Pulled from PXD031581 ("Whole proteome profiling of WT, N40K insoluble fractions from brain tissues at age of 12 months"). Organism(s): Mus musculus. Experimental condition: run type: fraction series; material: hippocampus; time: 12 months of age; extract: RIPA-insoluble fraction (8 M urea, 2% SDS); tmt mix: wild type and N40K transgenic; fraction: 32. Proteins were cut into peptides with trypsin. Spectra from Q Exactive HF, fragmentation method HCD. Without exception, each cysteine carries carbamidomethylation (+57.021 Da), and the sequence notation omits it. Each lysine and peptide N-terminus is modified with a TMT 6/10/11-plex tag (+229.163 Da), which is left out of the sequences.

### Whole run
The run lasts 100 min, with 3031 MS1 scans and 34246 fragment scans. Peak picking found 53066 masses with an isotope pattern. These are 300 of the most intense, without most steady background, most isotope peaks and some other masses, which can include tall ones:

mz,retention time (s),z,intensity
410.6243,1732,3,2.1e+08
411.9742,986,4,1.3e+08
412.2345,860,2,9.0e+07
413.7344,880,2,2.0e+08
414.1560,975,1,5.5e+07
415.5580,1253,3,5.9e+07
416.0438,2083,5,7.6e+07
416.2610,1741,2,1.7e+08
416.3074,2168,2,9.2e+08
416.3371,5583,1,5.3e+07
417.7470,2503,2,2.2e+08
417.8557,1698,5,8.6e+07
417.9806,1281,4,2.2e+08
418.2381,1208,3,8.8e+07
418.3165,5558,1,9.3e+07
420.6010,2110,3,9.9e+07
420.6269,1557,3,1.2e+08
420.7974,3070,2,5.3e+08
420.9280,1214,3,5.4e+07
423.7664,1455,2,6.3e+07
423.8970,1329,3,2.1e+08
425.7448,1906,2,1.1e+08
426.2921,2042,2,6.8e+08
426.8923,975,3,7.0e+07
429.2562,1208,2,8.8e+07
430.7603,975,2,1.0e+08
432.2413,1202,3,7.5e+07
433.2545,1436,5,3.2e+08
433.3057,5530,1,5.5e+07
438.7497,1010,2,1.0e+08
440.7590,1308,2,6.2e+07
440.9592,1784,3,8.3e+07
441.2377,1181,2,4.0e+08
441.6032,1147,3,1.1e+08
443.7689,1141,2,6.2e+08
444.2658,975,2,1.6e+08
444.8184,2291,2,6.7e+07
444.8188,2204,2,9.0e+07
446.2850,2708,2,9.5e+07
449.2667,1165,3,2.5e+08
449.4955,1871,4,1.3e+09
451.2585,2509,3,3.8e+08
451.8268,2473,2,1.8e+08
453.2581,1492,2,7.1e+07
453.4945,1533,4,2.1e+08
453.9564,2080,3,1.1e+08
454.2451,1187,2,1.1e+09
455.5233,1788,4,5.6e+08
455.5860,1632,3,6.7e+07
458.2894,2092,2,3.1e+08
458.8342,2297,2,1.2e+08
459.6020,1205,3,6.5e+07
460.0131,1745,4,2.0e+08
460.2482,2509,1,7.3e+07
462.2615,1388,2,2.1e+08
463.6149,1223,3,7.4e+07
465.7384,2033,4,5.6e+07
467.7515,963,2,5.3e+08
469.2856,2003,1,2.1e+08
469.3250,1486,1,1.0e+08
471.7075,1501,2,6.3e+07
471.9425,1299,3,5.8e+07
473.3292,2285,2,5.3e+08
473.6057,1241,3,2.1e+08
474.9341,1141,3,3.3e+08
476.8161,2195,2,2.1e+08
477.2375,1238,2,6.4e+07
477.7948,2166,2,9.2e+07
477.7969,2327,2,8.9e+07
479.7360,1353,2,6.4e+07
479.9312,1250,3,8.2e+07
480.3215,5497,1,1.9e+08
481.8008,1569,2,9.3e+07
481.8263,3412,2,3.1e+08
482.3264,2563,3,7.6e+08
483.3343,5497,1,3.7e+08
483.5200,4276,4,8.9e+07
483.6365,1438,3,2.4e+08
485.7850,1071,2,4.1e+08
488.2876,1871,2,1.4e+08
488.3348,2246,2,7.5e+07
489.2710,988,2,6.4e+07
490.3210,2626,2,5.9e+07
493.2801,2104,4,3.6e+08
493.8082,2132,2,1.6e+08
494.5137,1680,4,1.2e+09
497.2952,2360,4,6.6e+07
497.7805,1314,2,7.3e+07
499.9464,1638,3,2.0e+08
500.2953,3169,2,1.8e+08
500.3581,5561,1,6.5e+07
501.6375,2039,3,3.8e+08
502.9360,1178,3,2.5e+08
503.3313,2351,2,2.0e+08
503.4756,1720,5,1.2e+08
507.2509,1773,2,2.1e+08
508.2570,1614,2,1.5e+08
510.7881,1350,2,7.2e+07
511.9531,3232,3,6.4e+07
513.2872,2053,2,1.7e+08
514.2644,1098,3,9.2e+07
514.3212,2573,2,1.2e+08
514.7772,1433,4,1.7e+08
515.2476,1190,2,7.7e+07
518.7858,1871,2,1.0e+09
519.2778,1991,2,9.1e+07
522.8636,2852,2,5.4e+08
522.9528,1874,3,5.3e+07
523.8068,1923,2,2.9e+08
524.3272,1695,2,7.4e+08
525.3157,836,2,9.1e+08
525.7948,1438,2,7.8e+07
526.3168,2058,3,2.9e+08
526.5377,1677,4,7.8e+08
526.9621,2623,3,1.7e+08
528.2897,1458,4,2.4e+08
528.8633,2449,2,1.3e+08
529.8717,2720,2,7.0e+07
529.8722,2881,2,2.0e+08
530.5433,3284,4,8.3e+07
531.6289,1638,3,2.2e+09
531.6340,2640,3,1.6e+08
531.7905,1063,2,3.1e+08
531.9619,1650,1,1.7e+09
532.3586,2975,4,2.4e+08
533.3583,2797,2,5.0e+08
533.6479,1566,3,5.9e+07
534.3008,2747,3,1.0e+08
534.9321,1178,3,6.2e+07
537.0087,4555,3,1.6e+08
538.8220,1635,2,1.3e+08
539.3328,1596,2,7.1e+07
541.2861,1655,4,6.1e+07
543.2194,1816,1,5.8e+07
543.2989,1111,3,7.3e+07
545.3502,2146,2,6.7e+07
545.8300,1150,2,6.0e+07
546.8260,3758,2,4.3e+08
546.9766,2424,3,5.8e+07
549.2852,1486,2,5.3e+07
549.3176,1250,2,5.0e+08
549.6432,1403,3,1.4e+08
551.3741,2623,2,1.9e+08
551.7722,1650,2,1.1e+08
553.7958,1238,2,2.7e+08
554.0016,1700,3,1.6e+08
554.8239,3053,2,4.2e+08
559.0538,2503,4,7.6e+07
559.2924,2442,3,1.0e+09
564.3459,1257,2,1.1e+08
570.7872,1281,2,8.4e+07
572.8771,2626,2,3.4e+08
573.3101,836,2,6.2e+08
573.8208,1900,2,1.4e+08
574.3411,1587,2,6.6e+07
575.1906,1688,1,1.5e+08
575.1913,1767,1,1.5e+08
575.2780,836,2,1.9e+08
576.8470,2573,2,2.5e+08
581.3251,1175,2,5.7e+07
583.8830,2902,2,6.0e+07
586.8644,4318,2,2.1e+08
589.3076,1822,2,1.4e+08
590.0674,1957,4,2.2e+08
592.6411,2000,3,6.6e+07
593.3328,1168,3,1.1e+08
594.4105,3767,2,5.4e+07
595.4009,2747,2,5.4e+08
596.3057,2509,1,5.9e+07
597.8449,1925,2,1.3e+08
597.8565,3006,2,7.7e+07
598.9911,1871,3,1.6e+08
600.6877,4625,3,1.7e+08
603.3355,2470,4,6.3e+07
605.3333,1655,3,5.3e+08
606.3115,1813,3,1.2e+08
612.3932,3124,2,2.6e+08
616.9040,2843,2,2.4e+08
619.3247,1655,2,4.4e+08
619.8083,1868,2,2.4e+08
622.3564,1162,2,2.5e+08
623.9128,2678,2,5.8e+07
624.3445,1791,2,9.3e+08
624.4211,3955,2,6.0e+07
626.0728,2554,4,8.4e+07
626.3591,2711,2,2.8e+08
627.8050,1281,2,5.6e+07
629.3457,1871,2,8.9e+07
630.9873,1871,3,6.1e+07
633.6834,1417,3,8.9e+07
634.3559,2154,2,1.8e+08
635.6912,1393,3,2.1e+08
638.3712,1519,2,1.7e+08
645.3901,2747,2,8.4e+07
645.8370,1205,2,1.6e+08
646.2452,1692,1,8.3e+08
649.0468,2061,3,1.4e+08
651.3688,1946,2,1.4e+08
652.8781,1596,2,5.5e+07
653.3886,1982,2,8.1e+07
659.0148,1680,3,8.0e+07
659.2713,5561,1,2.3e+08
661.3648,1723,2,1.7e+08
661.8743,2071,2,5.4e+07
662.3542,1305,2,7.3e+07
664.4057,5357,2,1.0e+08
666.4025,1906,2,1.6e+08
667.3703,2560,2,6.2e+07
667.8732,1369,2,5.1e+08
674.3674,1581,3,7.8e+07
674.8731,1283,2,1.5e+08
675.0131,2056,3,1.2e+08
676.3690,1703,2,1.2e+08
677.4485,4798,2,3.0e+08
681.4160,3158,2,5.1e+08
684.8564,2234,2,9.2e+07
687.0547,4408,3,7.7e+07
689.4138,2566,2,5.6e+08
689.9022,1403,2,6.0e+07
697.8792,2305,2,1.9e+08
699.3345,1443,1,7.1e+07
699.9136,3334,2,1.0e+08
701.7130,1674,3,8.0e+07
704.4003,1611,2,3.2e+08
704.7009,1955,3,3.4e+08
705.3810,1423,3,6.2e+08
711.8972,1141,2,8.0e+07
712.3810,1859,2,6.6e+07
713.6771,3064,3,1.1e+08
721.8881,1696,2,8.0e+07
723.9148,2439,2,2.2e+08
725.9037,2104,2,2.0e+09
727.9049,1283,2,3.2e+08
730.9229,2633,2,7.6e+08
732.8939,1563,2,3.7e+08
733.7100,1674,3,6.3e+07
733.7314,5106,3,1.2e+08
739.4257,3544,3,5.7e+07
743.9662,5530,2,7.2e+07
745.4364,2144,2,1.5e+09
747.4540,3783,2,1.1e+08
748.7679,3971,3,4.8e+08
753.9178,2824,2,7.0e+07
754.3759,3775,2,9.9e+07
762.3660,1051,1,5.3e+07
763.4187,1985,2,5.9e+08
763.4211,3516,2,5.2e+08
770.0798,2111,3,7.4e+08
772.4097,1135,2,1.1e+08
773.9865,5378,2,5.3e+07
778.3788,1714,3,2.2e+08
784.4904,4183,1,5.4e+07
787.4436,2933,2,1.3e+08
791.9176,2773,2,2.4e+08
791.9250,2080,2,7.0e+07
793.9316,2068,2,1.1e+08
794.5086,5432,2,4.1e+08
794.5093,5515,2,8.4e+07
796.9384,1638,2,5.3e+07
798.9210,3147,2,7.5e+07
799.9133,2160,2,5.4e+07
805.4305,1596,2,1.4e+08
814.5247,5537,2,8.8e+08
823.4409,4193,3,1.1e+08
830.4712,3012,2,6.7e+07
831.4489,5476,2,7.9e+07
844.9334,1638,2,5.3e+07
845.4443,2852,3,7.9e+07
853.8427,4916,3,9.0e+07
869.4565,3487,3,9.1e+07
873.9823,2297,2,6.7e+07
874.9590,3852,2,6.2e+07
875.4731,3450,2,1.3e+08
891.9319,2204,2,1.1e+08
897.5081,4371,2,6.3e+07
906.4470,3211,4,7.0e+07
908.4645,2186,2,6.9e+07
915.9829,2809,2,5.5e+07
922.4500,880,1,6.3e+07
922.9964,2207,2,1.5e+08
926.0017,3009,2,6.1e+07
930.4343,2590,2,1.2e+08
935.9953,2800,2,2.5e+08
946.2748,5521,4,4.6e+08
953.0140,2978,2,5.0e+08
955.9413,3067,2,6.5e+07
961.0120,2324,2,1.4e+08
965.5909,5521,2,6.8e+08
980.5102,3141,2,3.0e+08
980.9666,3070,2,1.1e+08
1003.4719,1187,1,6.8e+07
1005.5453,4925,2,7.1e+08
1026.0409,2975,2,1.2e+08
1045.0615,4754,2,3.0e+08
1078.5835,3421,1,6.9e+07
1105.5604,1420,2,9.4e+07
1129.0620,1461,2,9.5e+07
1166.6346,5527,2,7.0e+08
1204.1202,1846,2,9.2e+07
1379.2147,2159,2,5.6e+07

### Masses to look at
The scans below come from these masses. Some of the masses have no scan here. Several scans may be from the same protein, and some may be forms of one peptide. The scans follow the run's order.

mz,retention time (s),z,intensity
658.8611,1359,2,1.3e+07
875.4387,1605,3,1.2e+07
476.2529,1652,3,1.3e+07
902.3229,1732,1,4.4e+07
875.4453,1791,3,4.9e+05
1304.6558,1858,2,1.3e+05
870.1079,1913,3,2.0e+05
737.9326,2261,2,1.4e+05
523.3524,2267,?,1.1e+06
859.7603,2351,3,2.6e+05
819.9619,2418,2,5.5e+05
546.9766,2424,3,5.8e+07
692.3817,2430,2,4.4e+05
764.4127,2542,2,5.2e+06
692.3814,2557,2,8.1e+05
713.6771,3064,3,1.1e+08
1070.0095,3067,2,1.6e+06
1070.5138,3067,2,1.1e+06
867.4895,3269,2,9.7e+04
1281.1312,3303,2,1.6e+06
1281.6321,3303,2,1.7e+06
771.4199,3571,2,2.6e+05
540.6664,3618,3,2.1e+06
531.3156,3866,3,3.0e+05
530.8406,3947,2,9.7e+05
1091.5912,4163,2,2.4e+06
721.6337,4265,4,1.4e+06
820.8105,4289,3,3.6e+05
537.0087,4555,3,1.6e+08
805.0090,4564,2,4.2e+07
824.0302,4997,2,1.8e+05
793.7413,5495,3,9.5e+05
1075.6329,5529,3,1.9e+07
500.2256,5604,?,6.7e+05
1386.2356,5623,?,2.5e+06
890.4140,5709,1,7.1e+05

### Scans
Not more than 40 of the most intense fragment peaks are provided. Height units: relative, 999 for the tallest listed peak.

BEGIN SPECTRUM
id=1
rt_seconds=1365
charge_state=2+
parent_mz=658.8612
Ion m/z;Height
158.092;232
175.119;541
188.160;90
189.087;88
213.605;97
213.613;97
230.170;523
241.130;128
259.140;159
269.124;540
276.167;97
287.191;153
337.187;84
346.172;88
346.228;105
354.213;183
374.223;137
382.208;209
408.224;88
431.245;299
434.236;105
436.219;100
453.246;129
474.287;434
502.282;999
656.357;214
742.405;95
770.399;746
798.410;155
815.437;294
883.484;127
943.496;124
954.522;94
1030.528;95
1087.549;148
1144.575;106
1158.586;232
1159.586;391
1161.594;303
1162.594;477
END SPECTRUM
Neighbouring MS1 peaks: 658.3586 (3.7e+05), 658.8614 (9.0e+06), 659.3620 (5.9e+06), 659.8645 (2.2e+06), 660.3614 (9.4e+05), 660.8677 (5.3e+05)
Peak labels: y1 +R (175.119); y2 +T (276.167); y4 +AS (434.236); y8 (815.437); y8++ (408.224); y10 +GA (943.496); y11 +S (1030.528); b1 +G (287.191); b2 +S (374.223); b3 +G (431.245); b4 +A (502.282); b6 +PG (656.357); b7 +N (770.399); b8 +L (883.484); b9 +A (954.522); y1-NH3 (158.092); y2-NH3 (259.140); y3-NH3 (346.172); y8-NH3 (798.410); a2 (346.228); a4 (474.287); a7 (742.405); internal ST (189.087); internal PGN (269.124); internal PGNL (382.208); internal PGNLA (453.246); tag ion (230.170)
Proposed peptides:
1. GSGAPGNLASTR (99%)

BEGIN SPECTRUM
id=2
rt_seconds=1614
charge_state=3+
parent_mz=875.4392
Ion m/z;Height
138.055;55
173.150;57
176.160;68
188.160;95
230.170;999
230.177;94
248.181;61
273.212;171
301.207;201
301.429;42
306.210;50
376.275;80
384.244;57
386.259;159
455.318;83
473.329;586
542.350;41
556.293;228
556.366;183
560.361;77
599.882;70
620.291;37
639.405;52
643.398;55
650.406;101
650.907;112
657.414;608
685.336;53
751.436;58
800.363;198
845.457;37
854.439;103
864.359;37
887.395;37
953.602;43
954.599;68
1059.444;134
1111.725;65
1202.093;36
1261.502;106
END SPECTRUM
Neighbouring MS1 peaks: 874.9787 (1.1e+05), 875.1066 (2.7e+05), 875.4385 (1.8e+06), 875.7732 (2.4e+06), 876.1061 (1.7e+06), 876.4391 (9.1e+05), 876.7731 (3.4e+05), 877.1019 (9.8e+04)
Peak labels: y1 +K (376.275); y2 +P (473.329); y3 +S (560.361); y4 +P (657.414); y6 +PK (1111.725); y6++ (556.366); y7++ +S (599.882); y8++ +T (650.406); y10++ +SD (751.436); b1 +A (301.207); b4 +M(ox)GD (620.291); b6 +ED (864.359); y2-H2O (455.318); y3-H2O (542.350); y4-H2O (639.405); b2-CH4SO (384.244); b4-CH4SO (556.293); b5-CH4SO (685.336); b6-CH4SO (800.363); b7-CH4SO (887.395); b9-CH4SO (1059.444); b11-CH4SO (1261.502); a1 (273.212); internal TSPK (643.398); tag ion (230.170); y8++ isotope (650.907)
Proposed peptides:
1. AM(ox)GDEDSGDSDTSPKPSPK (99%)

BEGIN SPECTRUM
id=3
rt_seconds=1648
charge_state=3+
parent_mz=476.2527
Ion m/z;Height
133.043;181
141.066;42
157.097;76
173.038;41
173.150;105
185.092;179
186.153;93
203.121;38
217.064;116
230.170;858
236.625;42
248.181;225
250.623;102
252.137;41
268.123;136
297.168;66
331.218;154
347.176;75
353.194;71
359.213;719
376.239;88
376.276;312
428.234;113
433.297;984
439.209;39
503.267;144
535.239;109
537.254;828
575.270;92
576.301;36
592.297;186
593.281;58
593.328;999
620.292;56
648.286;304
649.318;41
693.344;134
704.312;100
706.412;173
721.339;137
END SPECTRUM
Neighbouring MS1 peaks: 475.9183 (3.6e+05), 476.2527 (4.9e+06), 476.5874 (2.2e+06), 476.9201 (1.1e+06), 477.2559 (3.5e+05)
Peak labels: y1 +K (376.276); y2 +G (433.297); y3 +C (593.328); y3++ (297.168); y4 +L (706.412); b4 (721.339); y3-NH3 (576.301); a4 (693.344); immonium C(cam) (133.043); tag ion (230.170)
Proposed peptides:
1. HGCHLCGK (60%)
2. something else (40%)

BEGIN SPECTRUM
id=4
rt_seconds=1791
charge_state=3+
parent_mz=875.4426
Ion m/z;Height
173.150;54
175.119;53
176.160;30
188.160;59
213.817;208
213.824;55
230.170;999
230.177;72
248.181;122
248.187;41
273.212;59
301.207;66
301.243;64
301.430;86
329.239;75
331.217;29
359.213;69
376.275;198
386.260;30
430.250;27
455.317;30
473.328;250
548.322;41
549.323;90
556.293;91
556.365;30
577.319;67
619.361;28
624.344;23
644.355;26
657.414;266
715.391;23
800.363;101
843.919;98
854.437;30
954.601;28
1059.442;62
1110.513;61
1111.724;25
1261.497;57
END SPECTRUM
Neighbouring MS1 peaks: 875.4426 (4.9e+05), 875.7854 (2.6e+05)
The same precursor as scan 2, but 3 min later. Recurring here: that scan's b1, y1, y2, y4, y6 and y6++.
Peak labels: y1 +K (376.275); y2 +P (473.328); y4 +PS (657.414); y6 +PK (1111.724); y6++ (556.365); b1 +A (301.207); y2-H2O (455.317); b4-CH4SO (556.293); b6-CH4SO (800.363); b9-CH4SO (1059.442); b11-CH4SO (1261.497); a1 (273.212); tag ion (230.170)
Proposed peptides:
1. AM(ox)GDEDSGDSDTSPKPSPK (90%)

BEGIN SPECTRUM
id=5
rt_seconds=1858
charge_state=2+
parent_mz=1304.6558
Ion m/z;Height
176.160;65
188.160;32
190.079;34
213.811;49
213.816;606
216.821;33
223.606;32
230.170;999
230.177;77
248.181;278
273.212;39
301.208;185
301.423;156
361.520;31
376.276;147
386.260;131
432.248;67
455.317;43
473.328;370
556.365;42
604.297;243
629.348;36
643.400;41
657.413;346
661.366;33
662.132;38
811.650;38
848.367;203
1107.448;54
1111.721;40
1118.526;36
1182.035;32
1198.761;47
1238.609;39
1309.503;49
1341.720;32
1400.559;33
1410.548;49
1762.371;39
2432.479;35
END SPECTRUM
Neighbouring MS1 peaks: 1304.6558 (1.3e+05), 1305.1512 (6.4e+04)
Compared with scan 2, the neutral mass is about 16.00 Da lighter. Shared peaks include scan 2's b1, y1, y2, y4 and y6. Shifted by that mass: that scan's b4 to 604.297, b6 to 848.367.
Peak labels: y1 +K (376.276); y2 +P (473.328); y4 +PS (657.413); y6 +PK (1111.721); y7 +S (1198.761); b1 +A (301.208); b2 +M (432.248); b4 +GD (604.297); b6 +ED (848.367); b9 +SGD (1107.448); b11 +SD (1309.503); b12 +T (1410.548); y2-H2O (455.317); a1 (273.212); internal TSPK (643.400); tag ion (230.170)
Proposed peptides:
1. AMGDEDSGDSDTSPKPSPK (99%)

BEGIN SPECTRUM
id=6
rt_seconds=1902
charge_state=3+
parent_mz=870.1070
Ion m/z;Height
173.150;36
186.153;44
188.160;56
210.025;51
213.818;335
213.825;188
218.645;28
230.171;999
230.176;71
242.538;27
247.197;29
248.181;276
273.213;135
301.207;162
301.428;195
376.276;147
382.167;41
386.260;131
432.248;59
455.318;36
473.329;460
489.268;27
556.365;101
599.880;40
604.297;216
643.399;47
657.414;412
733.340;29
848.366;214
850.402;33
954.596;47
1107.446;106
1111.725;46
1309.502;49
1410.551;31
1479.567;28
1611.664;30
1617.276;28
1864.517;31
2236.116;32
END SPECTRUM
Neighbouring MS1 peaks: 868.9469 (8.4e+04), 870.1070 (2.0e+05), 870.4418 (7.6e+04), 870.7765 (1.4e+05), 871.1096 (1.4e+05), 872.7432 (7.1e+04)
The same neutral mass as scan 5, in a different charge state. Shared peaks include that scan's b6, b9, b11, b12, y1, y2, y4 and y6.
Peak labels: y1 +K (376.276); y2 +P (473.329); y4 +PS (657.414); y6 +PK (1111.725); y6++ (556.365); y7++ +S (599.880); b1 +A (301.207); b2 +M (432.248); b3 +G (489.268); b4 +D (604.297); b5 +E (733.340); b6 +D (848.366); b9 +SGD (1107.446); b11 +SD (1309.502); b12 +T (1410.551); y2-H2O (455.318); b13-H2O (1479.567); a1 (273.213); internal TSPK (643.399); tag ion (230.171)
Proposed peptides:
1. AMGDEDSGDSDTSPKPSPK (99%)

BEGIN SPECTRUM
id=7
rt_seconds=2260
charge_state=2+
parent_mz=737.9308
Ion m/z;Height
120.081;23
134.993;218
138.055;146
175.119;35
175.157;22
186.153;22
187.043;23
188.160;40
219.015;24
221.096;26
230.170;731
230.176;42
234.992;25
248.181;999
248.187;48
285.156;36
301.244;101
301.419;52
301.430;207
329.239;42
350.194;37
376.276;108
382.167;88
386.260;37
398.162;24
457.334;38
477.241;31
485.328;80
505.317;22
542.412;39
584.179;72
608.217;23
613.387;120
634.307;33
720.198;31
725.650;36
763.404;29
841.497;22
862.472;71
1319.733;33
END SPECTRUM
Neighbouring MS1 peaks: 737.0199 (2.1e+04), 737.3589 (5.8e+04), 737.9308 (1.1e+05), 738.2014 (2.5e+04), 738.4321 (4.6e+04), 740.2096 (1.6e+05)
Peak labels: y1 +K (376.276); y2 +E (505.317); y4 +EE (763.404); y5 +V (862.472); b1 +V (329.239); b2 +G (386.260); b3 +V (485.328); b4 +Q (613.387); b6 +VE (841.497); a1 (301.244); a3 (457.334); tag ion (230.170)
Proposed peptides:
1. VGVQVEEEK (99%)

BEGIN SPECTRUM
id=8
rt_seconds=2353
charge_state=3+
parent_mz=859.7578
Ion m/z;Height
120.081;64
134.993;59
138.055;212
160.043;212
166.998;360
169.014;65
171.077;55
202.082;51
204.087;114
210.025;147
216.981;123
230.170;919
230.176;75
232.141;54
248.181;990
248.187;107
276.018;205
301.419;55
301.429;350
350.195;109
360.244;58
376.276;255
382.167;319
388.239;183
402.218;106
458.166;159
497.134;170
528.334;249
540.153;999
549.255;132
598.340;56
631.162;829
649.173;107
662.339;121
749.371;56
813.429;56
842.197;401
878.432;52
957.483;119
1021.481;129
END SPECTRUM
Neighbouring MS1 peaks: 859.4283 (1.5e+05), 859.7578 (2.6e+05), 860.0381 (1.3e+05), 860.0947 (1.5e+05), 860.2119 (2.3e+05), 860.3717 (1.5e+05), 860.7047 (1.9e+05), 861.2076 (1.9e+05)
Peak labels: y1 +K (376.276); b2 +GD (402.218); b3 +M(ox) (549.255); b4 +I (662.339); b5 +S (749.371); b8 +QSG (1021.481); b4-CH4SO (598.340); b6-CH4SO (813.429); b8-CH4SO (957.483); tag ion (230.170)
Proposed peptides:
1. GDM(ox)ISQSGLSNSTESLDSM(ox)K (90%)

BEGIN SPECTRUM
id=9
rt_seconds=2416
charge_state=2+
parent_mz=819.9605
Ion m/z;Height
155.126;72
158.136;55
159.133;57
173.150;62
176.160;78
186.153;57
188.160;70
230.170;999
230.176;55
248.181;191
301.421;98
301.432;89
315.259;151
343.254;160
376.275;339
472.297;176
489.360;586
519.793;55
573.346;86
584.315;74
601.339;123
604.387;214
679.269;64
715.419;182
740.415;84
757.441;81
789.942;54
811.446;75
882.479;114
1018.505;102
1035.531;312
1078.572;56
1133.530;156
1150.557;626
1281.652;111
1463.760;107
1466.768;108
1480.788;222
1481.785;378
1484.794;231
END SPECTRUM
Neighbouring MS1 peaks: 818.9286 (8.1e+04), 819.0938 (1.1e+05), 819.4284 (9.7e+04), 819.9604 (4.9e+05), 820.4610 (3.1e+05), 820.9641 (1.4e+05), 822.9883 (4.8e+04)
Peak labels: y1 +K (376.275); y2 +L (489.360); y3 +D (604.387); y5 +YD (882.479); y6++ +R (519.793); y7++ +E (584.315); b1 +L (343.254); b2 +E (472.297); b3 +E (601.339); b4 +R (757.441); b6 +YD (1035.531); b7 +D (1150.557); b4-NH3 (740.415); b6-NH3 (1018.505); b7-NH3 (1133.530); a1 (315.259); a3 (573.346); prec-NH3++ (811.446); tag ion (230.170)
Proposed peptides:
1. LEERYDDLK (99%)

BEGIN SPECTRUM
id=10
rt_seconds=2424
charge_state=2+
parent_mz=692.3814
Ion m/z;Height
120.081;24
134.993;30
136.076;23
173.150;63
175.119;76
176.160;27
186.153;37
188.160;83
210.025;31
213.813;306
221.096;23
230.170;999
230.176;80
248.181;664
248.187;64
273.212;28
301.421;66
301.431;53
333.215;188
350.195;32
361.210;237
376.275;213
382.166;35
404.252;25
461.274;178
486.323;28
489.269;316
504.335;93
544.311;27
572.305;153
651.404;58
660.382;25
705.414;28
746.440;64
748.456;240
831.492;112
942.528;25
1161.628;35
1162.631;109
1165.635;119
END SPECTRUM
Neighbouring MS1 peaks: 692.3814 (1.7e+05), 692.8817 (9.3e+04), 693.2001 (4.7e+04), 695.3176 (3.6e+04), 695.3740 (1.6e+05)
Peak labels: y1 +K (376.275); y2 +Q (504.335); y3 +F (651.404); y4 +P (748.456); b1 +M (361.210); b2 +Q (489.269); y2-H2O (486.323); y5-CH4SO (831.492); b3-CH4SO (572.305); a1 (333.215); a2 (461.274); prec-CH4SO++ (660.382); immonium F (120.081); tag ion (230.170)
Proposed peptides:
1. MQM(ox)PFQK (99%)

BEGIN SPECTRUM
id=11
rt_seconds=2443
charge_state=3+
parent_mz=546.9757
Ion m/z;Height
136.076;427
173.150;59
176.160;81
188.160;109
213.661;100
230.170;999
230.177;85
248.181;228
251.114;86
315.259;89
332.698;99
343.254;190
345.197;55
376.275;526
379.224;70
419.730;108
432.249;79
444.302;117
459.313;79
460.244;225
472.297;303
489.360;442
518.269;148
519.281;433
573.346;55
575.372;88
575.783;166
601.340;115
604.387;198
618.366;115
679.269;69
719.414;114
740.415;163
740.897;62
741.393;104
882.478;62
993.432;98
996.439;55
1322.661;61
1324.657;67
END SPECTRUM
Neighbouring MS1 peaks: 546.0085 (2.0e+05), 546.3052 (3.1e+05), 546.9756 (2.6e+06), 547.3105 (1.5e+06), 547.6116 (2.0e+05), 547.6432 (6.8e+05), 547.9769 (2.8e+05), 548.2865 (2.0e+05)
The same neutral mass as scan 9, in a different charge state and at about the same time. Shared peaks include scan 9's b1, b2, b3, y1, y2, y3 and y5.
Peak labels: y1 +K (376.275); y2 +L (489.360); y3 +D (604.387); y4 +D (719.414); y5 +Y (882.478); b1 +L (343.254); b2 +E (472.297); b3 +E (601.340); b4++ +R (379.224); b6++ +YD (518.269); b7++ +D (575.783); b4-NH3 (740.415); a1 (315.259); a2 (444.302); a3 (573.346); immonium Y (136.076); tag ion (230.170)
Proposed peptides:
1. LEERYDDLK (99%)

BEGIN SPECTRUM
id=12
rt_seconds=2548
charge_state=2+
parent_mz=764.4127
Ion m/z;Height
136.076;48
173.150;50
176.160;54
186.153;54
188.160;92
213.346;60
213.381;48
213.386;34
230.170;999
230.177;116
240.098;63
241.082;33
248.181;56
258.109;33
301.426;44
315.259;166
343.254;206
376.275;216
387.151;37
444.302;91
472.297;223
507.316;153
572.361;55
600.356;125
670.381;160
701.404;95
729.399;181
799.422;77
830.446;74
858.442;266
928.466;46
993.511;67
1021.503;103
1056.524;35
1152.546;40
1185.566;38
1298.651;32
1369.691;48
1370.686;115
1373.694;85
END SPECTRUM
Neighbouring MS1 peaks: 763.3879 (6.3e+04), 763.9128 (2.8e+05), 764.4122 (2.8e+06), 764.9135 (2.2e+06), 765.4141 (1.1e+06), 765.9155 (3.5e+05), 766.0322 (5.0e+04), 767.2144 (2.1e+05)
Peak labels: y1 +K (376.275); y2 +M (507.316); y3 +Y (670.381); y4 +E (799.422); y5 +E (928.466); y6 +Q (1056.524); y7 +E (1185.566); b1 +L (343.254); b2 +E (472.297); b3 +Q (600.356); b4 +E (729.399); b5 +E (858.442); b6 +Y (1021.503); b7 +M (1152.546); a1 (315.259); a2 (444.302); a3 (572.361); a4 (701.404); a5 (830.446); a6 (993.511); internal EQ-H2O (240.098); internal EQ (258.109); internal EQE (387.151); immonium Y (136.076); tag ion (230.170)
Proposed peptides:
1. LEQEEYMK (99%)

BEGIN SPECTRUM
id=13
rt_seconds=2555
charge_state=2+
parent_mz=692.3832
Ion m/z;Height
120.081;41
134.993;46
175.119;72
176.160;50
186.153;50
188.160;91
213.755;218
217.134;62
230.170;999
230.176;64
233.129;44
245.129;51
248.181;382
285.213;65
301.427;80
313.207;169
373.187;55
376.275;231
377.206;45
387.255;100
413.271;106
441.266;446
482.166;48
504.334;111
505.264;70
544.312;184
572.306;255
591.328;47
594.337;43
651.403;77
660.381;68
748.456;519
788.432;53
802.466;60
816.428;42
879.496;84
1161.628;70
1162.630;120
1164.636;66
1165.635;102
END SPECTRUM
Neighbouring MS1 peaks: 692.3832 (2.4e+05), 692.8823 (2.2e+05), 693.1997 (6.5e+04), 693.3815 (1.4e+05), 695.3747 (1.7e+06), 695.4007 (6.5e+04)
Same precursor as scan 10, but 2 min later. A modification may sit on another residue here, which would move the fragments between the two sites. The peaks in common include that scan's y1, y2, y3 and y4.
Peak labels: y1 +K (376.275); y2 +Q (504.334); y3 +F (651.403); y4 +P (748.456); y5 +M (879.496); b1 +M(ox) (377.206); b2 +Q (505.264); b2-CH4SO (441.266); b3-CH4SO (572.306); b5-CH4SO (816.428); prec-CH4SO++ (660.381); internal PFQ (373.187); immonium F (120.081); tag ion (230.170)
Proposed peptides:
1. M(ox)QMPFQK (99%)

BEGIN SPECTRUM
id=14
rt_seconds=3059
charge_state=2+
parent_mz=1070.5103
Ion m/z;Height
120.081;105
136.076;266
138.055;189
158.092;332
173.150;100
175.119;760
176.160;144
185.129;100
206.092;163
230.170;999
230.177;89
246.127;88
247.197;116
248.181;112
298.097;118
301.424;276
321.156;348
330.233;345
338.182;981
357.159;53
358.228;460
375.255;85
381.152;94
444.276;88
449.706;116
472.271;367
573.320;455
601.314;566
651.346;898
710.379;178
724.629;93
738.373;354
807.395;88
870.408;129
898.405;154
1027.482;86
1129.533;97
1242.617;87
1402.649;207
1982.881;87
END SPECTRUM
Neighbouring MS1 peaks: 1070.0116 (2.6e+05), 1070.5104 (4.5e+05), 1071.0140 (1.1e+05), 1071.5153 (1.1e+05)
Peak labels: y1 +R (175.119); y2 +Y (338.182); y5 +LAE (651.346); y8 +NFD (1027.482); b1 +Q (358.228); b2 +N (472.271); b3 +E (601.314); b4 +H (738.373); b5 +C (898.405); y1-NH3 (158.092); y2-NH3 (321.156); a1 (330.233); a2 (444.276); a3 (573.320); a4 (710.379); a5 (870.408); internal LA (185.129); internal HC (298.097); internal NEH (381.152); immonium F (120.081); immonium Y (136.076); tag ion (230.170)
Proposed peptides:
1. QNEHCLTNFDLAEYR with an M+1 precursor (85%)
2. QNEHCLTN(deam)FDLAEYR (10%)

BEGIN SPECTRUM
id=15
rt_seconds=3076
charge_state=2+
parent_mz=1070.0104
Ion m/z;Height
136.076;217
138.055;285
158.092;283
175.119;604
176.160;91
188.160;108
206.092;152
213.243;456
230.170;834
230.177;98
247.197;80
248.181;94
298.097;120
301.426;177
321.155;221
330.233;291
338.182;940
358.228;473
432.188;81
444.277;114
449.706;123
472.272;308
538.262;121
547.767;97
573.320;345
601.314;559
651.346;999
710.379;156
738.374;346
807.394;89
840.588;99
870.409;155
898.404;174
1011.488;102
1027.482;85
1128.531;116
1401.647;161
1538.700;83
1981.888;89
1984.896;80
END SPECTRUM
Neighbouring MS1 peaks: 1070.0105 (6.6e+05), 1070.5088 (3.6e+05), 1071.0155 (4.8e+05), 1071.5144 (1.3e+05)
Peak labels: y1 +R (175.119); y2 +Y (338.182); y4 +AE (538.262); y5 +L (651.346); y8 +NFD (1027.482); y9 +T (1128.531); y11 +CL (1401.647); y12 +H (1538.700); b1 +Q (358.228); b2 +N (472.272); b3 +E (601.314); b4 +H (738.374); b5 +C (898.404); b6 +L (1011.488); y1-NH3 (158.092); y2-NH3 (321.155); b7-H2O++ (547.767); a1 (330.233); a2 (444.277); a3 (573.320); a4 (710.379); a5 (870.409); internal HC (298.097); immonium Y (136.076); tag ion (230.170)
Proposed peptides:
1. QNEHCLTNFDLAEYR (99%)

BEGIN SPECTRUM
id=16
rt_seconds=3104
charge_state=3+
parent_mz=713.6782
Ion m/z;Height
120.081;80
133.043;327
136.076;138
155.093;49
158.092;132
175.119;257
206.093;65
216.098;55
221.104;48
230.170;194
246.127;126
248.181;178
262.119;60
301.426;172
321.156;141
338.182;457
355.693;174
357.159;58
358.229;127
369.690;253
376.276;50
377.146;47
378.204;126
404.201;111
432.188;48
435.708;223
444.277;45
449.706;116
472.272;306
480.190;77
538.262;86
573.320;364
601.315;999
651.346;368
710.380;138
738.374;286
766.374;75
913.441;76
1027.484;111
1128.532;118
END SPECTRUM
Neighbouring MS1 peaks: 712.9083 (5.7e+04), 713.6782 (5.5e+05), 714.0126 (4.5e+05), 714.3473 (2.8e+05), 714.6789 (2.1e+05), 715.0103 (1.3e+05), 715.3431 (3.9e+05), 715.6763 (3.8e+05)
Same neutral mass as scan 15, at another charge and at about the same time. The peaks in common include scan 15's b3, b4, y1, y2, y4, y5, y8 and y9.
Peak labels: y1 +R (175.119); y2 +Y (338.182); y4 +AE (538.262); y5 +L (651.346); y6 +D (766.374); y7 +F (913.441); y8 +N (1027.484); y9 +T (1128.532); b1 +Q (358.229); b2 +N (472.272); b3 +E (601.315); b4 +H (738.374); b4++ (369.690); b5++ +C (449.706); y1-NH3 (158.092); y2-NH3 (321.156); a2 (444.277); a3 (573.320); a4 (710.380); internal TN (216.098); internal NF (262.119); internal NFD (377.146); immonium F (120.081); immonium C(cam) (133.043); immonium Y (136.076); tag ion (230.170)
Proposed peptides:
1. QNEHCLTNFDLAEYR (99%)

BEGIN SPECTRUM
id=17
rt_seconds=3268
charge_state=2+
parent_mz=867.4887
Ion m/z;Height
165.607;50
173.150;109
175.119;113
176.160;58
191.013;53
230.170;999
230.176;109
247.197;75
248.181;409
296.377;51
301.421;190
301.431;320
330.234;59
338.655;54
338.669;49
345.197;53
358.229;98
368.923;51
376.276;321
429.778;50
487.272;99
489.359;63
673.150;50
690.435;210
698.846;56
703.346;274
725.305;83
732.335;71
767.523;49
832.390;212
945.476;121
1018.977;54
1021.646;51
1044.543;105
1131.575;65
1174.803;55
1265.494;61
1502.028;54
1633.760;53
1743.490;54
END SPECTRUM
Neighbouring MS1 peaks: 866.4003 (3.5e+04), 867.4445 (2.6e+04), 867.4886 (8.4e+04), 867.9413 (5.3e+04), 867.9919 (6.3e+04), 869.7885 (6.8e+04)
Peak labels: y1 +K (376.276); y2 +L (489.359); y4 +SN (690.435); b1 +Q (358.229); b2 +E (487.272); b4 +TD (703.346); b5 +Q(deam) (832.390); b6 +L (945.476); b7 +V (1044.543); b8 +S (1131.575); a1 (330.234); tag ion (230.170)
Proposed peptides:
1. QETDQ(deam)LVSNLK (99%)

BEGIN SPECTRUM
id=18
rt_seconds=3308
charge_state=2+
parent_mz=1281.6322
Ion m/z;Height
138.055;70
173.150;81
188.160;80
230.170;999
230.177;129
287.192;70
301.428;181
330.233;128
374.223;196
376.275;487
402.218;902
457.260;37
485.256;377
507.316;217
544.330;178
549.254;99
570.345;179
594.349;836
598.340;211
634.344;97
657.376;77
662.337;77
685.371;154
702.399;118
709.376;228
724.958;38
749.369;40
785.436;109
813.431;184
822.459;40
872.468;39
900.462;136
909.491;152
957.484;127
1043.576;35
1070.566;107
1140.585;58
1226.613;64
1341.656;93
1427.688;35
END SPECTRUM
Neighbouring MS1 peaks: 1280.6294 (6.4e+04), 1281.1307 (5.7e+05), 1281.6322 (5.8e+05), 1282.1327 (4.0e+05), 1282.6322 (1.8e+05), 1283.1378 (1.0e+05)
Peak labels: y1 +K (376.275); y2 +M (507.316); y3 +S (594.349); y4 +D (709.376); y5 +L (822.459); y6 +S (909.491); y9 +STE (1226.613); y11 +SN (1427.688); b1 +G (287.192); b2 +D (402.218); b3 +M(ox) (549.254); b4 +I (662.337); b5 +S (749.369); b3-CH4SO (485.256); b4-CH4SO (598.340); b5-CH4SO (685.371); b6-CH4SO (813.431); b7-CH4SO (900.462); b8-CH4SO (957.484); b9-CH4SO (1070.566); a2 (374.223); a4 (634.344); tag ion (230.170)
Proposed peptides:
1. GDM(ox)ISQSGLSNSTESLDSMK with an M+1 precursor (98%)

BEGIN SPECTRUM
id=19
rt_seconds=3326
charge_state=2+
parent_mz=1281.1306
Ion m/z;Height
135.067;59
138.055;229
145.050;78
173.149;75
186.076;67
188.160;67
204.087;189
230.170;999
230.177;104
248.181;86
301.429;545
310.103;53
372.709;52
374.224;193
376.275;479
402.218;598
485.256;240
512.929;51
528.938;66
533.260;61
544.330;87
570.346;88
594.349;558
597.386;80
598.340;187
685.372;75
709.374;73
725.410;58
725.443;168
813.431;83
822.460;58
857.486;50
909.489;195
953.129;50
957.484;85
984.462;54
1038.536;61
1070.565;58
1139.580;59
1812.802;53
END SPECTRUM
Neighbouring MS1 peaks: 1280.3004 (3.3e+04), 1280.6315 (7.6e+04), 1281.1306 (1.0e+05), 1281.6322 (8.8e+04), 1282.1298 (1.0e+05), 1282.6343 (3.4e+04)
Peak labels: y1 +K (376.275); y3 +SM (594.349); y4 +D (709.374); y5 +L (822.460); y6 +S (909.489); y7 +E (1038.536); y8 +T (1139.580); b2 +GD (402.218); b3-CH4SO (485.256); b4-CH4SO (598.340); b5-CH4SO (685.372); b6-CH4SO (813.431); b8-CH4SO (957.484); b9-CH4SO (1070.565); a2 (374.224); tag ion (230.170)
Proposed peptides:
1. GDM(ox)ISQSGLSNSTESLDSMK (90%)

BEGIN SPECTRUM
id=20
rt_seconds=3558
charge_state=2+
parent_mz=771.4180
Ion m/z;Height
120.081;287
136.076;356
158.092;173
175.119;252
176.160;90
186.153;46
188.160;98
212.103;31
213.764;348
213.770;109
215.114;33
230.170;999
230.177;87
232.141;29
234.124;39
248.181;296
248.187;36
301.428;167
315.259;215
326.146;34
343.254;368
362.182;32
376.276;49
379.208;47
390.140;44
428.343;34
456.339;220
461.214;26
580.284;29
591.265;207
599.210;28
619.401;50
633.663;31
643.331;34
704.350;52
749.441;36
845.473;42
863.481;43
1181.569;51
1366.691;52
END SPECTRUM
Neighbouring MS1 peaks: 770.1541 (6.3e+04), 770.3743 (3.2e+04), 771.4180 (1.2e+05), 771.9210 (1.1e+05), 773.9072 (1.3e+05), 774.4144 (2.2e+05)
Peak labels: no assignments
Proposed peptides: no reliable match

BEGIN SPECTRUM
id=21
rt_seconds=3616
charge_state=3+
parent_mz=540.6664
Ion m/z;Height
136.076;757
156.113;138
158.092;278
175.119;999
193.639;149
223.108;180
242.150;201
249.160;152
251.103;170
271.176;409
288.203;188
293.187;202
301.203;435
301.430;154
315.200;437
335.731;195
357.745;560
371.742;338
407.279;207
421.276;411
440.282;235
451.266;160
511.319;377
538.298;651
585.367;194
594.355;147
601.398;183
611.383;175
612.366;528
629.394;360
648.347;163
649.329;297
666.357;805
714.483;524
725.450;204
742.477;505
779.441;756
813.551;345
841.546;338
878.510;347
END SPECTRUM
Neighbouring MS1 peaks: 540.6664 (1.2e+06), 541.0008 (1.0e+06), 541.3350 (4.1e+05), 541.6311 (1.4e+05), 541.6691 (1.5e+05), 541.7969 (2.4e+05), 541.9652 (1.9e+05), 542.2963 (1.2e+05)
Peak labels: y1 +R (175.119); y2 +L (288.203); y3 +Y (451.266); y4 +S (538.298); y5 +Q (666.357); y6 +I (779.441); y7 +V (878.510); b1++ +R (193.639); b4 +AAT (629.394); b4++ (315.200); b5 +I (742.477); b5++ (371.742); b6 +V (841.546); b6++ (421.276); b9++ +IQS (585.367); y1-NH3 (158.092); y2-NH3 (271.176); y5-H2O (648.347); y5-NH3 (649.329); b2-NH3 (440.282); b3-NH3 (511.319); b4-H2O (611.383); b4-NH3 (612.366); b5-NH3 (725.450); a4 (601.398); a5 (714.483); a6 (813.551); internal SY-CO (223.108); internal IQ (242.150); internal SY (251.103); immonium Y (136.076)
Proposed peptides:
1. RAATIVIQSYLR (99%)

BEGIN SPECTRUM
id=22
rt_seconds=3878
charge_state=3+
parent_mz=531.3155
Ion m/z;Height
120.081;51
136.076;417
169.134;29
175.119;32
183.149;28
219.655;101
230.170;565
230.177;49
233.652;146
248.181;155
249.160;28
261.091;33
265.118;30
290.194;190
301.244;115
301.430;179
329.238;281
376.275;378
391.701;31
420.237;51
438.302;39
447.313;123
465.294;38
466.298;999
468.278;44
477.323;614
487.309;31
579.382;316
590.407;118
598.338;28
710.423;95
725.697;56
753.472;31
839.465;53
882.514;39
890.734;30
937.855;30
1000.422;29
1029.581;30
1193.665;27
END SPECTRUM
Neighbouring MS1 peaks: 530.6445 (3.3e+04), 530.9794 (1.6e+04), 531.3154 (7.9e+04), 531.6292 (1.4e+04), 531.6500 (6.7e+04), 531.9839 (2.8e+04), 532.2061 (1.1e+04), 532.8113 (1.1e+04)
Peak labels: y1 +K (376.275); y2 +T (477.323); y3 +I (590.407); y4 +Y (753.472); y5 +E (882.514); b1 +V (329.238); b2 +H (466.298); b2++ (233.652); b3 +L (579.382); b3++ (290.194); b4 +M (710.423); b5 +E (839.465); b5++ (420.237); a1 (301.244); a2 (438.302); internal ME (261.091); immonium Y (136.076); tag ion (230.170)
Proposed peptides:
1. VHLMEYITK (99%)

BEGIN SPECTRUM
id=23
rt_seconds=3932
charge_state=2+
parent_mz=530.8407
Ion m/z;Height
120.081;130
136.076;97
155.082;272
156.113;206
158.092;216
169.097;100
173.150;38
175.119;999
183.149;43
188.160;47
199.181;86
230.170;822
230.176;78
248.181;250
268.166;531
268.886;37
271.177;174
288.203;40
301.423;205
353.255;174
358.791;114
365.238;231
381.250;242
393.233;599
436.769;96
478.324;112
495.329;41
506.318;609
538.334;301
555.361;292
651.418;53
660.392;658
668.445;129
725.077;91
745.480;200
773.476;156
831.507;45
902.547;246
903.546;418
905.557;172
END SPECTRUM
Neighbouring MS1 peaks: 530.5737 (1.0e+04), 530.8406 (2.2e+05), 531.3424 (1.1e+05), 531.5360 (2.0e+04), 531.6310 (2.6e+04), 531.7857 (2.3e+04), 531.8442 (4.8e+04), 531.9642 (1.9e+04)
Peak labels: y1 +R (175.119); y2 +L (288.203); y5 +PGL (555.361); y6 +L (668.445); b1 +Y (393.233); b2 +L (506.318); b4 +PG (660.392); b5 +L (773.476); y1-NH3 (158.092); y2-NH3 (271.177); y5-NH3 (538.334); y6-NH3 (651.418); a1 (365.238); a2 (478.324); a5 (745.480); internal PG (155.082); internal LPG (268.166); internal LPGL (381.250); immonium Y (136.076); tag ion (230.170)
Proposed peptides:
1. YLPGLLR (95%)

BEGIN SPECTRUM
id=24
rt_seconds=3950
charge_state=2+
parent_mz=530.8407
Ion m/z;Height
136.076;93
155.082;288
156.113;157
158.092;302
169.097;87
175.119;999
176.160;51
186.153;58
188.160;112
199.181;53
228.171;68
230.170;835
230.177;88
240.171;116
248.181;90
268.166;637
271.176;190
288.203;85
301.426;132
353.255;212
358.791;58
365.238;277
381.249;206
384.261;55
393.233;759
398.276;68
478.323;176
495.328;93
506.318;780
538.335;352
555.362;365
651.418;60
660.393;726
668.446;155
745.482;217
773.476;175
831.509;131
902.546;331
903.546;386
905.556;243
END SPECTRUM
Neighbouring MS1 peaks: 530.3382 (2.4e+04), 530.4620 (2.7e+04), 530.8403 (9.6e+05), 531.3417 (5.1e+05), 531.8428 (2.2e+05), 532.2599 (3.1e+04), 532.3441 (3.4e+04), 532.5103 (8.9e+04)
The same precursor as scan 23 and at about the same time. Recurring here: that scan's b1, b2, b4, b5, y1, y2, y5 and y6.
Peak labels: y1 +R (175.119); y2 +L (288.203); y5 +PGL (555.362); y6 +L (668.446); b1 +Y (393.233); b2 +L (506.318); b4 +PG (660.393); b5 +L (773.476); y1-NH3 (158.092); y2-NH3 (271.176); y3-NH3 (384.261); y5-NH3 (538.335); y6-NH3 (651.418); a1 (365.238); a2 (478.323); a5 (745.482); internal PG (155.082); internal LPG (268.166); internal LPGL (381.249); immonium Y (136.076); tag ion (230.170)
Proposed peptides:
1. YLPGLLR (99%)

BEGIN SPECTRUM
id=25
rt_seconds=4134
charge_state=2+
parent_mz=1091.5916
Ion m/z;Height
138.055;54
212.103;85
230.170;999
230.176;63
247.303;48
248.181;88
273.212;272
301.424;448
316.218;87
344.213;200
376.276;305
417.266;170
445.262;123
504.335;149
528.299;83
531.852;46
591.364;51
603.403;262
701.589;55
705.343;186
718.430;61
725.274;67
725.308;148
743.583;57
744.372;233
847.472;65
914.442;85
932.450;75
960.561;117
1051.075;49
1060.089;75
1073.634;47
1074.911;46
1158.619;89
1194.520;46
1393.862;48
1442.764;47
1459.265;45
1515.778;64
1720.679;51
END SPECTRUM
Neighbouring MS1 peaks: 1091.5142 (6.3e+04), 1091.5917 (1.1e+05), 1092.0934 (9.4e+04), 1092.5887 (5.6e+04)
Peak labels: y1 +K (376.276); y2 +Q (504.335); y3 +V (603.403); y4 +D (718.430); y5 +E (847.472); y6 +L (960.561); y7 +L (1073.634); b1 +N (344.213); b2 +T (445.262); b3-CH4SO (528.299); b5-CH4SO (744.372); b7-CH4SO (932.450); b9-CH4SO (1158.619); b12-CH4SO (1515.778); a1 (316.218); a2 (417.266); tag ion (230.170)
Proposed peptides:
1. NTM(ox)TDSTILLEDVQK (99%)

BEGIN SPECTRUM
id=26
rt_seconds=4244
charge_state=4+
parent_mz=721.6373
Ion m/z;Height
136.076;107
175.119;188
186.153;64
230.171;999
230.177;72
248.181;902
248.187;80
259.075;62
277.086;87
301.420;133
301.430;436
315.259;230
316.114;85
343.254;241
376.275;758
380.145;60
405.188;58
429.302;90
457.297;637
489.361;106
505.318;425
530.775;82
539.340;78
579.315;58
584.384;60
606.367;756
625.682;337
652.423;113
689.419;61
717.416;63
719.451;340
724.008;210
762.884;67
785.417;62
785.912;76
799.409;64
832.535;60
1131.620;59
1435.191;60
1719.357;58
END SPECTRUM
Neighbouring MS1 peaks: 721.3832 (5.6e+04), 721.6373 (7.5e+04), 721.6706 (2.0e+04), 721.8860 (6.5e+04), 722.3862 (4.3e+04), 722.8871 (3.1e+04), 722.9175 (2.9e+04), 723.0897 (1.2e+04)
Peak labels: no assignments
Proposed peptides: unassigned

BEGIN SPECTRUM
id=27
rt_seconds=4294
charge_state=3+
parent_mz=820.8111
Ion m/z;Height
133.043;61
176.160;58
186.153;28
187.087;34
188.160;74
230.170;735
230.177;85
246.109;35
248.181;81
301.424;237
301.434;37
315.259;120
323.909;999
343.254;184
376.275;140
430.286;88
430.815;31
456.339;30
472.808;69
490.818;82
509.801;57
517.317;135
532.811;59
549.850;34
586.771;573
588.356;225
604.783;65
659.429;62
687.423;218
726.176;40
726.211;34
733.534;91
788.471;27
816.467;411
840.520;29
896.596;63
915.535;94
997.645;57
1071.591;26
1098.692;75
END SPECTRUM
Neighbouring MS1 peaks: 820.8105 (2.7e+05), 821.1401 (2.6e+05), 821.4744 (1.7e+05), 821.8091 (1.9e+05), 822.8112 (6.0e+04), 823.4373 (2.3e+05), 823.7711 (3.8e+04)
Peak labels: y1 +K (376.275); y2 +K (733.534); y3 +Y (896.596); y4 +T (997.645); y5 +T (1098.692); y5++ (549.850); b1 +L (343.254); b2 +S (430.286); b3 +S (517.317); b4 +A (588.356); b5 +V (687.423); b6 +E (816.467); b7 +V (915.535); b9-H2O (1071.591); a1 (315.259); a5 (659.429); a6 (788.471); internal SSA (246.109); immonium C(cam) (133.043); tag ion (230.170)
Proposed peptides:
1. LSSAVEVSSCITTYKK (90%)

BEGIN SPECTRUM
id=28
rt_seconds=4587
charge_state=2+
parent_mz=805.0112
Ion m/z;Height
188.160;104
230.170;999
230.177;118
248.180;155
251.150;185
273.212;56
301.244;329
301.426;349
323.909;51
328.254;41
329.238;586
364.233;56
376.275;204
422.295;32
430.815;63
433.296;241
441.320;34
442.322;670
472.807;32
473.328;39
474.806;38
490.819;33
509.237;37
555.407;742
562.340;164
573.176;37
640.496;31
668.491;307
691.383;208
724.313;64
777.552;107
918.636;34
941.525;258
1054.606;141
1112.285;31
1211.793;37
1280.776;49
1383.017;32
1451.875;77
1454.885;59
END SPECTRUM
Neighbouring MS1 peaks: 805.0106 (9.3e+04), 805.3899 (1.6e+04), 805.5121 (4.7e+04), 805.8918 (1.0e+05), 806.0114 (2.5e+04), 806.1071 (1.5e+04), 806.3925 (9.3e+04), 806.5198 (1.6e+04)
Peak labels: y1 +K (376.275); y2 +G (433.296); y3 +E (562.340); y4 +E (691.383); y6 +HL (941.525); y7 +L (1054.606); y9 +LL (1280.776); b1 +V (329.238); b2 +L (442.322); b3 +L (555.407); b4 +L (668.491); b6 +HL (918.636); a1 (301.244); a4 (640.496); internal LH (251.150); internal LLH (364.233); internal HLEE (509.237); tag ion (230.170)
Proposed peptides:
1. VLLLHLEEGK (99%)

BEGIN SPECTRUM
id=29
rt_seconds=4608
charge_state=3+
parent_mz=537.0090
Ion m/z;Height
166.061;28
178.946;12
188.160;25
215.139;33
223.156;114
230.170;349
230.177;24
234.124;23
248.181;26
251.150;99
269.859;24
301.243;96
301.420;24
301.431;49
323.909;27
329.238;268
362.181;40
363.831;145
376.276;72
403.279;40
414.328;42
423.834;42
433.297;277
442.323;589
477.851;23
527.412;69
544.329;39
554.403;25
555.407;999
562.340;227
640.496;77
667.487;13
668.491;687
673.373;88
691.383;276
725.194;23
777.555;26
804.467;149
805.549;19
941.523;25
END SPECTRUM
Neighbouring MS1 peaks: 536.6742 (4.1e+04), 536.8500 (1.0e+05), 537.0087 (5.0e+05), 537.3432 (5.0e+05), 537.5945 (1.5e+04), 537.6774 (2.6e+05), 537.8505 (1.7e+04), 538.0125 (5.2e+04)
The same neutral mass as scan 28, in a different charge state and at about the same time. Shared peaks include scan 28's b2, b3, b4, y1, y2, y3, y4 and y6.
Peak labels: y1 +K (376.276); y2 +G (433.297); y3 +E (562.340); y4 +E (691.383); y5 +L (804.467); y6 +H (941.523); b1 +V (329.238); b2 +L (442.323); b3 +L (555.407); b4 +L (668.491); b5 +H (805.549); b5++ (403.279); y3-H2O (544.329); y4-H2O (673.373); a1 (301.243); a2 (414.328); a3 (527.412); a4 (640.496); a5 (777.555); internal LH-CO (223.156); internal LH (251.150); tag ion (230.170)
Proposed peptides:
1. VLLLHLEEGK (99%)

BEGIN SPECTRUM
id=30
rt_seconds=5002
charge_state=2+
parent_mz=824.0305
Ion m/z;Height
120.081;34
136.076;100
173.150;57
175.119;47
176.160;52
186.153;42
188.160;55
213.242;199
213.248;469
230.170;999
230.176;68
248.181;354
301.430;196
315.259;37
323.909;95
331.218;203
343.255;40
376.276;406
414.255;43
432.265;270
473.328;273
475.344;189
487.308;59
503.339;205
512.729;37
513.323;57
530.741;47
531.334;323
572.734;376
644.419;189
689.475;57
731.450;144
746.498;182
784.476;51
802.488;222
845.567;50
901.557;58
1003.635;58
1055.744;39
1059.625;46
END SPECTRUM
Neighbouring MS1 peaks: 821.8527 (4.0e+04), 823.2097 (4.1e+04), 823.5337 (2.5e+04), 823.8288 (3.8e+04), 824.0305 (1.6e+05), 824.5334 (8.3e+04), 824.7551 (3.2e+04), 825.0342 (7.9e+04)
Peak labels: y1 +K (376.276); y2 +V (475.344); y4 +TI (689.475); y5 +G (746.498); y6 +V (845.567); y8 +SA (1003.635); b1 +T (331.218); b2 +T (432.265); b3 +V (531.334); b4 +I (644.419); b5 +S (731.450); b6 +A (802.488); b7 +V (901.557); b9 +GT (1059.625); b2-H2O (414.255); b3-H2O (513.323); b6-H2O (784.476); a3 (503.339); tag ion (230.170)
Proposed peptides:
1. TTVISAVGTIVK (99%)

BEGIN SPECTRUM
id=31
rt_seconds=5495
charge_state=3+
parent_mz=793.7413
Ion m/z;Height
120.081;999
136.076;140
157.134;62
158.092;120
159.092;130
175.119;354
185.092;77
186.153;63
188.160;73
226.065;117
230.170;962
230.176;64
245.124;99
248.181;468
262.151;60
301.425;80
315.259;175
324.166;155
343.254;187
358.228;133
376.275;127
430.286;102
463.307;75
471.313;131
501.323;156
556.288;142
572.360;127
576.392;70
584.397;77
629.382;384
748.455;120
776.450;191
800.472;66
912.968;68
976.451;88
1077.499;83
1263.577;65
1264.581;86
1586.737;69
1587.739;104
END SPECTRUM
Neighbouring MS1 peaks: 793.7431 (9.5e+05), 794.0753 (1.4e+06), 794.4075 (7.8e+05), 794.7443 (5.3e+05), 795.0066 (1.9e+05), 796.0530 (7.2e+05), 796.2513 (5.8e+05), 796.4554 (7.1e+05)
Peak labels: y1 +R (175.119); y2 +S (262.151); y4 +FF (556.288); y7 +YQE (976.451); y8 +T (1077.499); y9 +W (1263.577); b1 +I (343.254); b2 +S (430.286); b3 +A (501.323); b4 +A (572.360); b5 +G (629.382); b6 +F (776.450); y1-NH3 (158.092); y2-NH3 (245.124); y12-NH3 (1586.737); a1 (315.259); a6 (748.455); internal PS (185.092); immonium F (120.081); immonium Y (136.076); immonium W (159.092); tag ion (230.170); y9 isotope (1264.581); y12-NH3 isotope (1587.739)
Proposed peptides:
1. ISAAGFPSRWTYQEFFSR (99%)

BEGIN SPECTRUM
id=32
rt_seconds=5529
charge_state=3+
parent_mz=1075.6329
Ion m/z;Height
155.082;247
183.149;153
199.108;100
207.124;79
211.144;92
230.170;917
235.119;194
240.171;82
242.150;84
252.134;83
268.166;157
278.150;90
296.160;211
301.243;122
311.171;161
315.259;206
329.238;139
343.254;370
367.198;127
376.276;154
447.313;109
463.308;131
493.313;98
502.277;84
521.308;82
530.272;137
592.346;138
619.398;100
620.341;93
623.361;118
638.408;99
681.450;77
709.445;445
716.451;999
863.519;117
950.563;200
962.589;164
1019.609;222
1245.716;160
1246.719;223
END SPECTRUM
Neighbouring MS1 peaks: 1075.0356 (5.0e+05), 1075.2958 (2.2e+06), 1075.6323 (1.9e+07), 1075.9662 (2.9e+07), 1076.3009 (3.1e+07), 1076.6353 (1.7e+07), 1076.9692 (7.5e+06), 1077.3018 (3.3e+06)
Peak labels: y1 +K (376.276); y2 +S (463.308); y4 +GV (619.398); y5 +P (716.451); y7 +PH (950.563); y10 +PPT (1245.716); y10++ (623.361); b1 +L (343.254); b4 +PPT (638.408); b5 +A (709.445); b7 +PG (863.519); b8 +V (962.589); b9 +G (1019.609); b23-NH3++ (1246.719); a1 (315.259); a5 (681.450); internal PG (155.082); internal PL-CO (183.149); internal PT (199.108); internal PH-CO (207.124); internal PL (211.144); internal PH (235.119); internal LQ (242.150); internal GPL (268.166); internal PPT-H2O (278.150); internal PPT (296.160); internal PGVG (311.171); internal PPTA (367.198); internal PGVGPL (521.308); internal PPTPH (530.272); tag ion (230.170)
Proposed peptides:
1. LPPTAPGVGPLLLQLGPEPPTPHPGVSK (90%)

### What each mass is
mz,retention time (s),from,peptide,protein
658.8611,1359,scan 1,GSGAPGNLASTR,Shank1
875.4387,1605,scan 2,AM(ox)GDEDSGDSDTSPKPSPK,Dlgap1
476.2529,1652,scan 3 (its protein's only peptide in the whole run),HGCHLCGK (uncertain),"Zfp764, if the peptide is right (rests on one peptide)"
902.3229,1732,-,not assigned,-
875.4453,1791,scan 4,AM(ox)GDEDSGDSDTSPKPSPK,Dlgap1
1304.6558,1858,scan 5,AMGDEDSGDSDTSPKPSPK,Dlgap1
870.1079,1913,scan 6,AMGDEDSGDSDTSPKPSPK,Dlgap1
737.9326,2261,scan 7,VGVQVEEEK,Dlgap1
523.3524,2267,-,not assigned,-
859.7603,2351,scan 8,GDM(ox)ISQSGLSNSTESLDSM(ox)K,Dlgap1
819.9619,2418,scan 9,LEERYDDLK,Myo5a
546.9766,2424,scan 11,LEERYDDLK,Myo5a
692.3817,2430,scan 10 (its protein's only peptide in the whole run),MQM(ox)PFQK,Lgals9 (rests on one peptide)
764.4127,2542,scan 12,LEQEEYMK,Myo5a (or a close relative)
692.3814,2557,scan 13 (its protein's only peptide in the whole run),M(ox)QMPFQK,Lgals9 (rests on one peptide)
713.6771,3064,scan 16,QNEHCLTNFDLAEYR,Myo5a
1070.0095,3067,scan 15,QNEHCLTNFDLAEYR,Myo5a
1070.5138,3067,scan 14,QNEHCLTNFDLAEYR with an M+1 precursor,Myo5a
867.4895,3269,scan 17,QETDQ(deam)LVSNLK,Myo5a
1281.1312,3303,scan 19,GDM(ox)ISQSGLSNSTESLDSMK,Dlgap1
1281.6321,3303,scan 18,GDM(ox)ISQSGLSNSTESLDSMK with an M+1 precursor,Dlgap1
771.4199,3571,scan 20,not assigned,-
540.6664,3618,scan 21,RAATIVIQSYLR,Myo5a
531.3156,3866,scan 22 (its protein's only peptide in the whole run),VHLMEYITK,Kctd6 (rests on one peptide)
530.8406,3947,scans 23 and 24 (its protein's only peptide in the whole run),YLPGLLR,Ryr3 (rests on one peptide)
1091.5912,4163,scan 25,NTM(ox)TDSTILLEDVQK,Myo5a
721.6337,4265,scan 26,not assigned,-
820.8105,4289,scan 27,LSSAVEVSSCITTYKK,Dlgap1
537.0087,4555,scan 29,VLLLHLEEGK,Myo5a
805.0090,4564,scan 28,VLLLHLEEGK,Myo5a
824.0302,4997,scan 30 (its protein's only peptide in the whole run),TTVISAVGTIVK,Sap30bp (rests on one peptide)
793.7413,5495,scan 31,ISAAGFPSRWTYQEFFSR,Myo5a
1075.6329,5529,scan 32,LPPTAPGVGPLLLQLGPEPPTPHPGVSK,Shank1
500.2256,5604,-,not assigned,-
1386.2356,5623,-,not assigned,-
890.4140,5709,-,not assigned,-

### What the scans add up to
- Scans 1 and 32: 2 peptides of SH3 and multiple ankyrin repeat domains protein 1 (Shank1, D3YZU1). These scans cover residues 44-55 and 1454-1481 of its 2167 residues.
- Scans 2, 4, 5, 6, 7, 8, 18, 19 and 27: 4 peptides of Disks large-associated protein 1 (Dlgap1, Q9D415). These scans cover residues 356-374, 541-556, 594-613 and 692-700 of its 992 residues.
- Scans 9, 11, 12, 14, 15, 16, 17, 21, 25, 28, 29 and 31: 8 peptides of Unconventional myosin-Va (Myo5a, Q99104). These scans cover residues 37-46, 472-479, 692-709, 838-849, 1018-1028, 1088-1096, 1287-1301 and 1583-1597 of its 1853 residues. 1 of the peptides could also come from a close relative.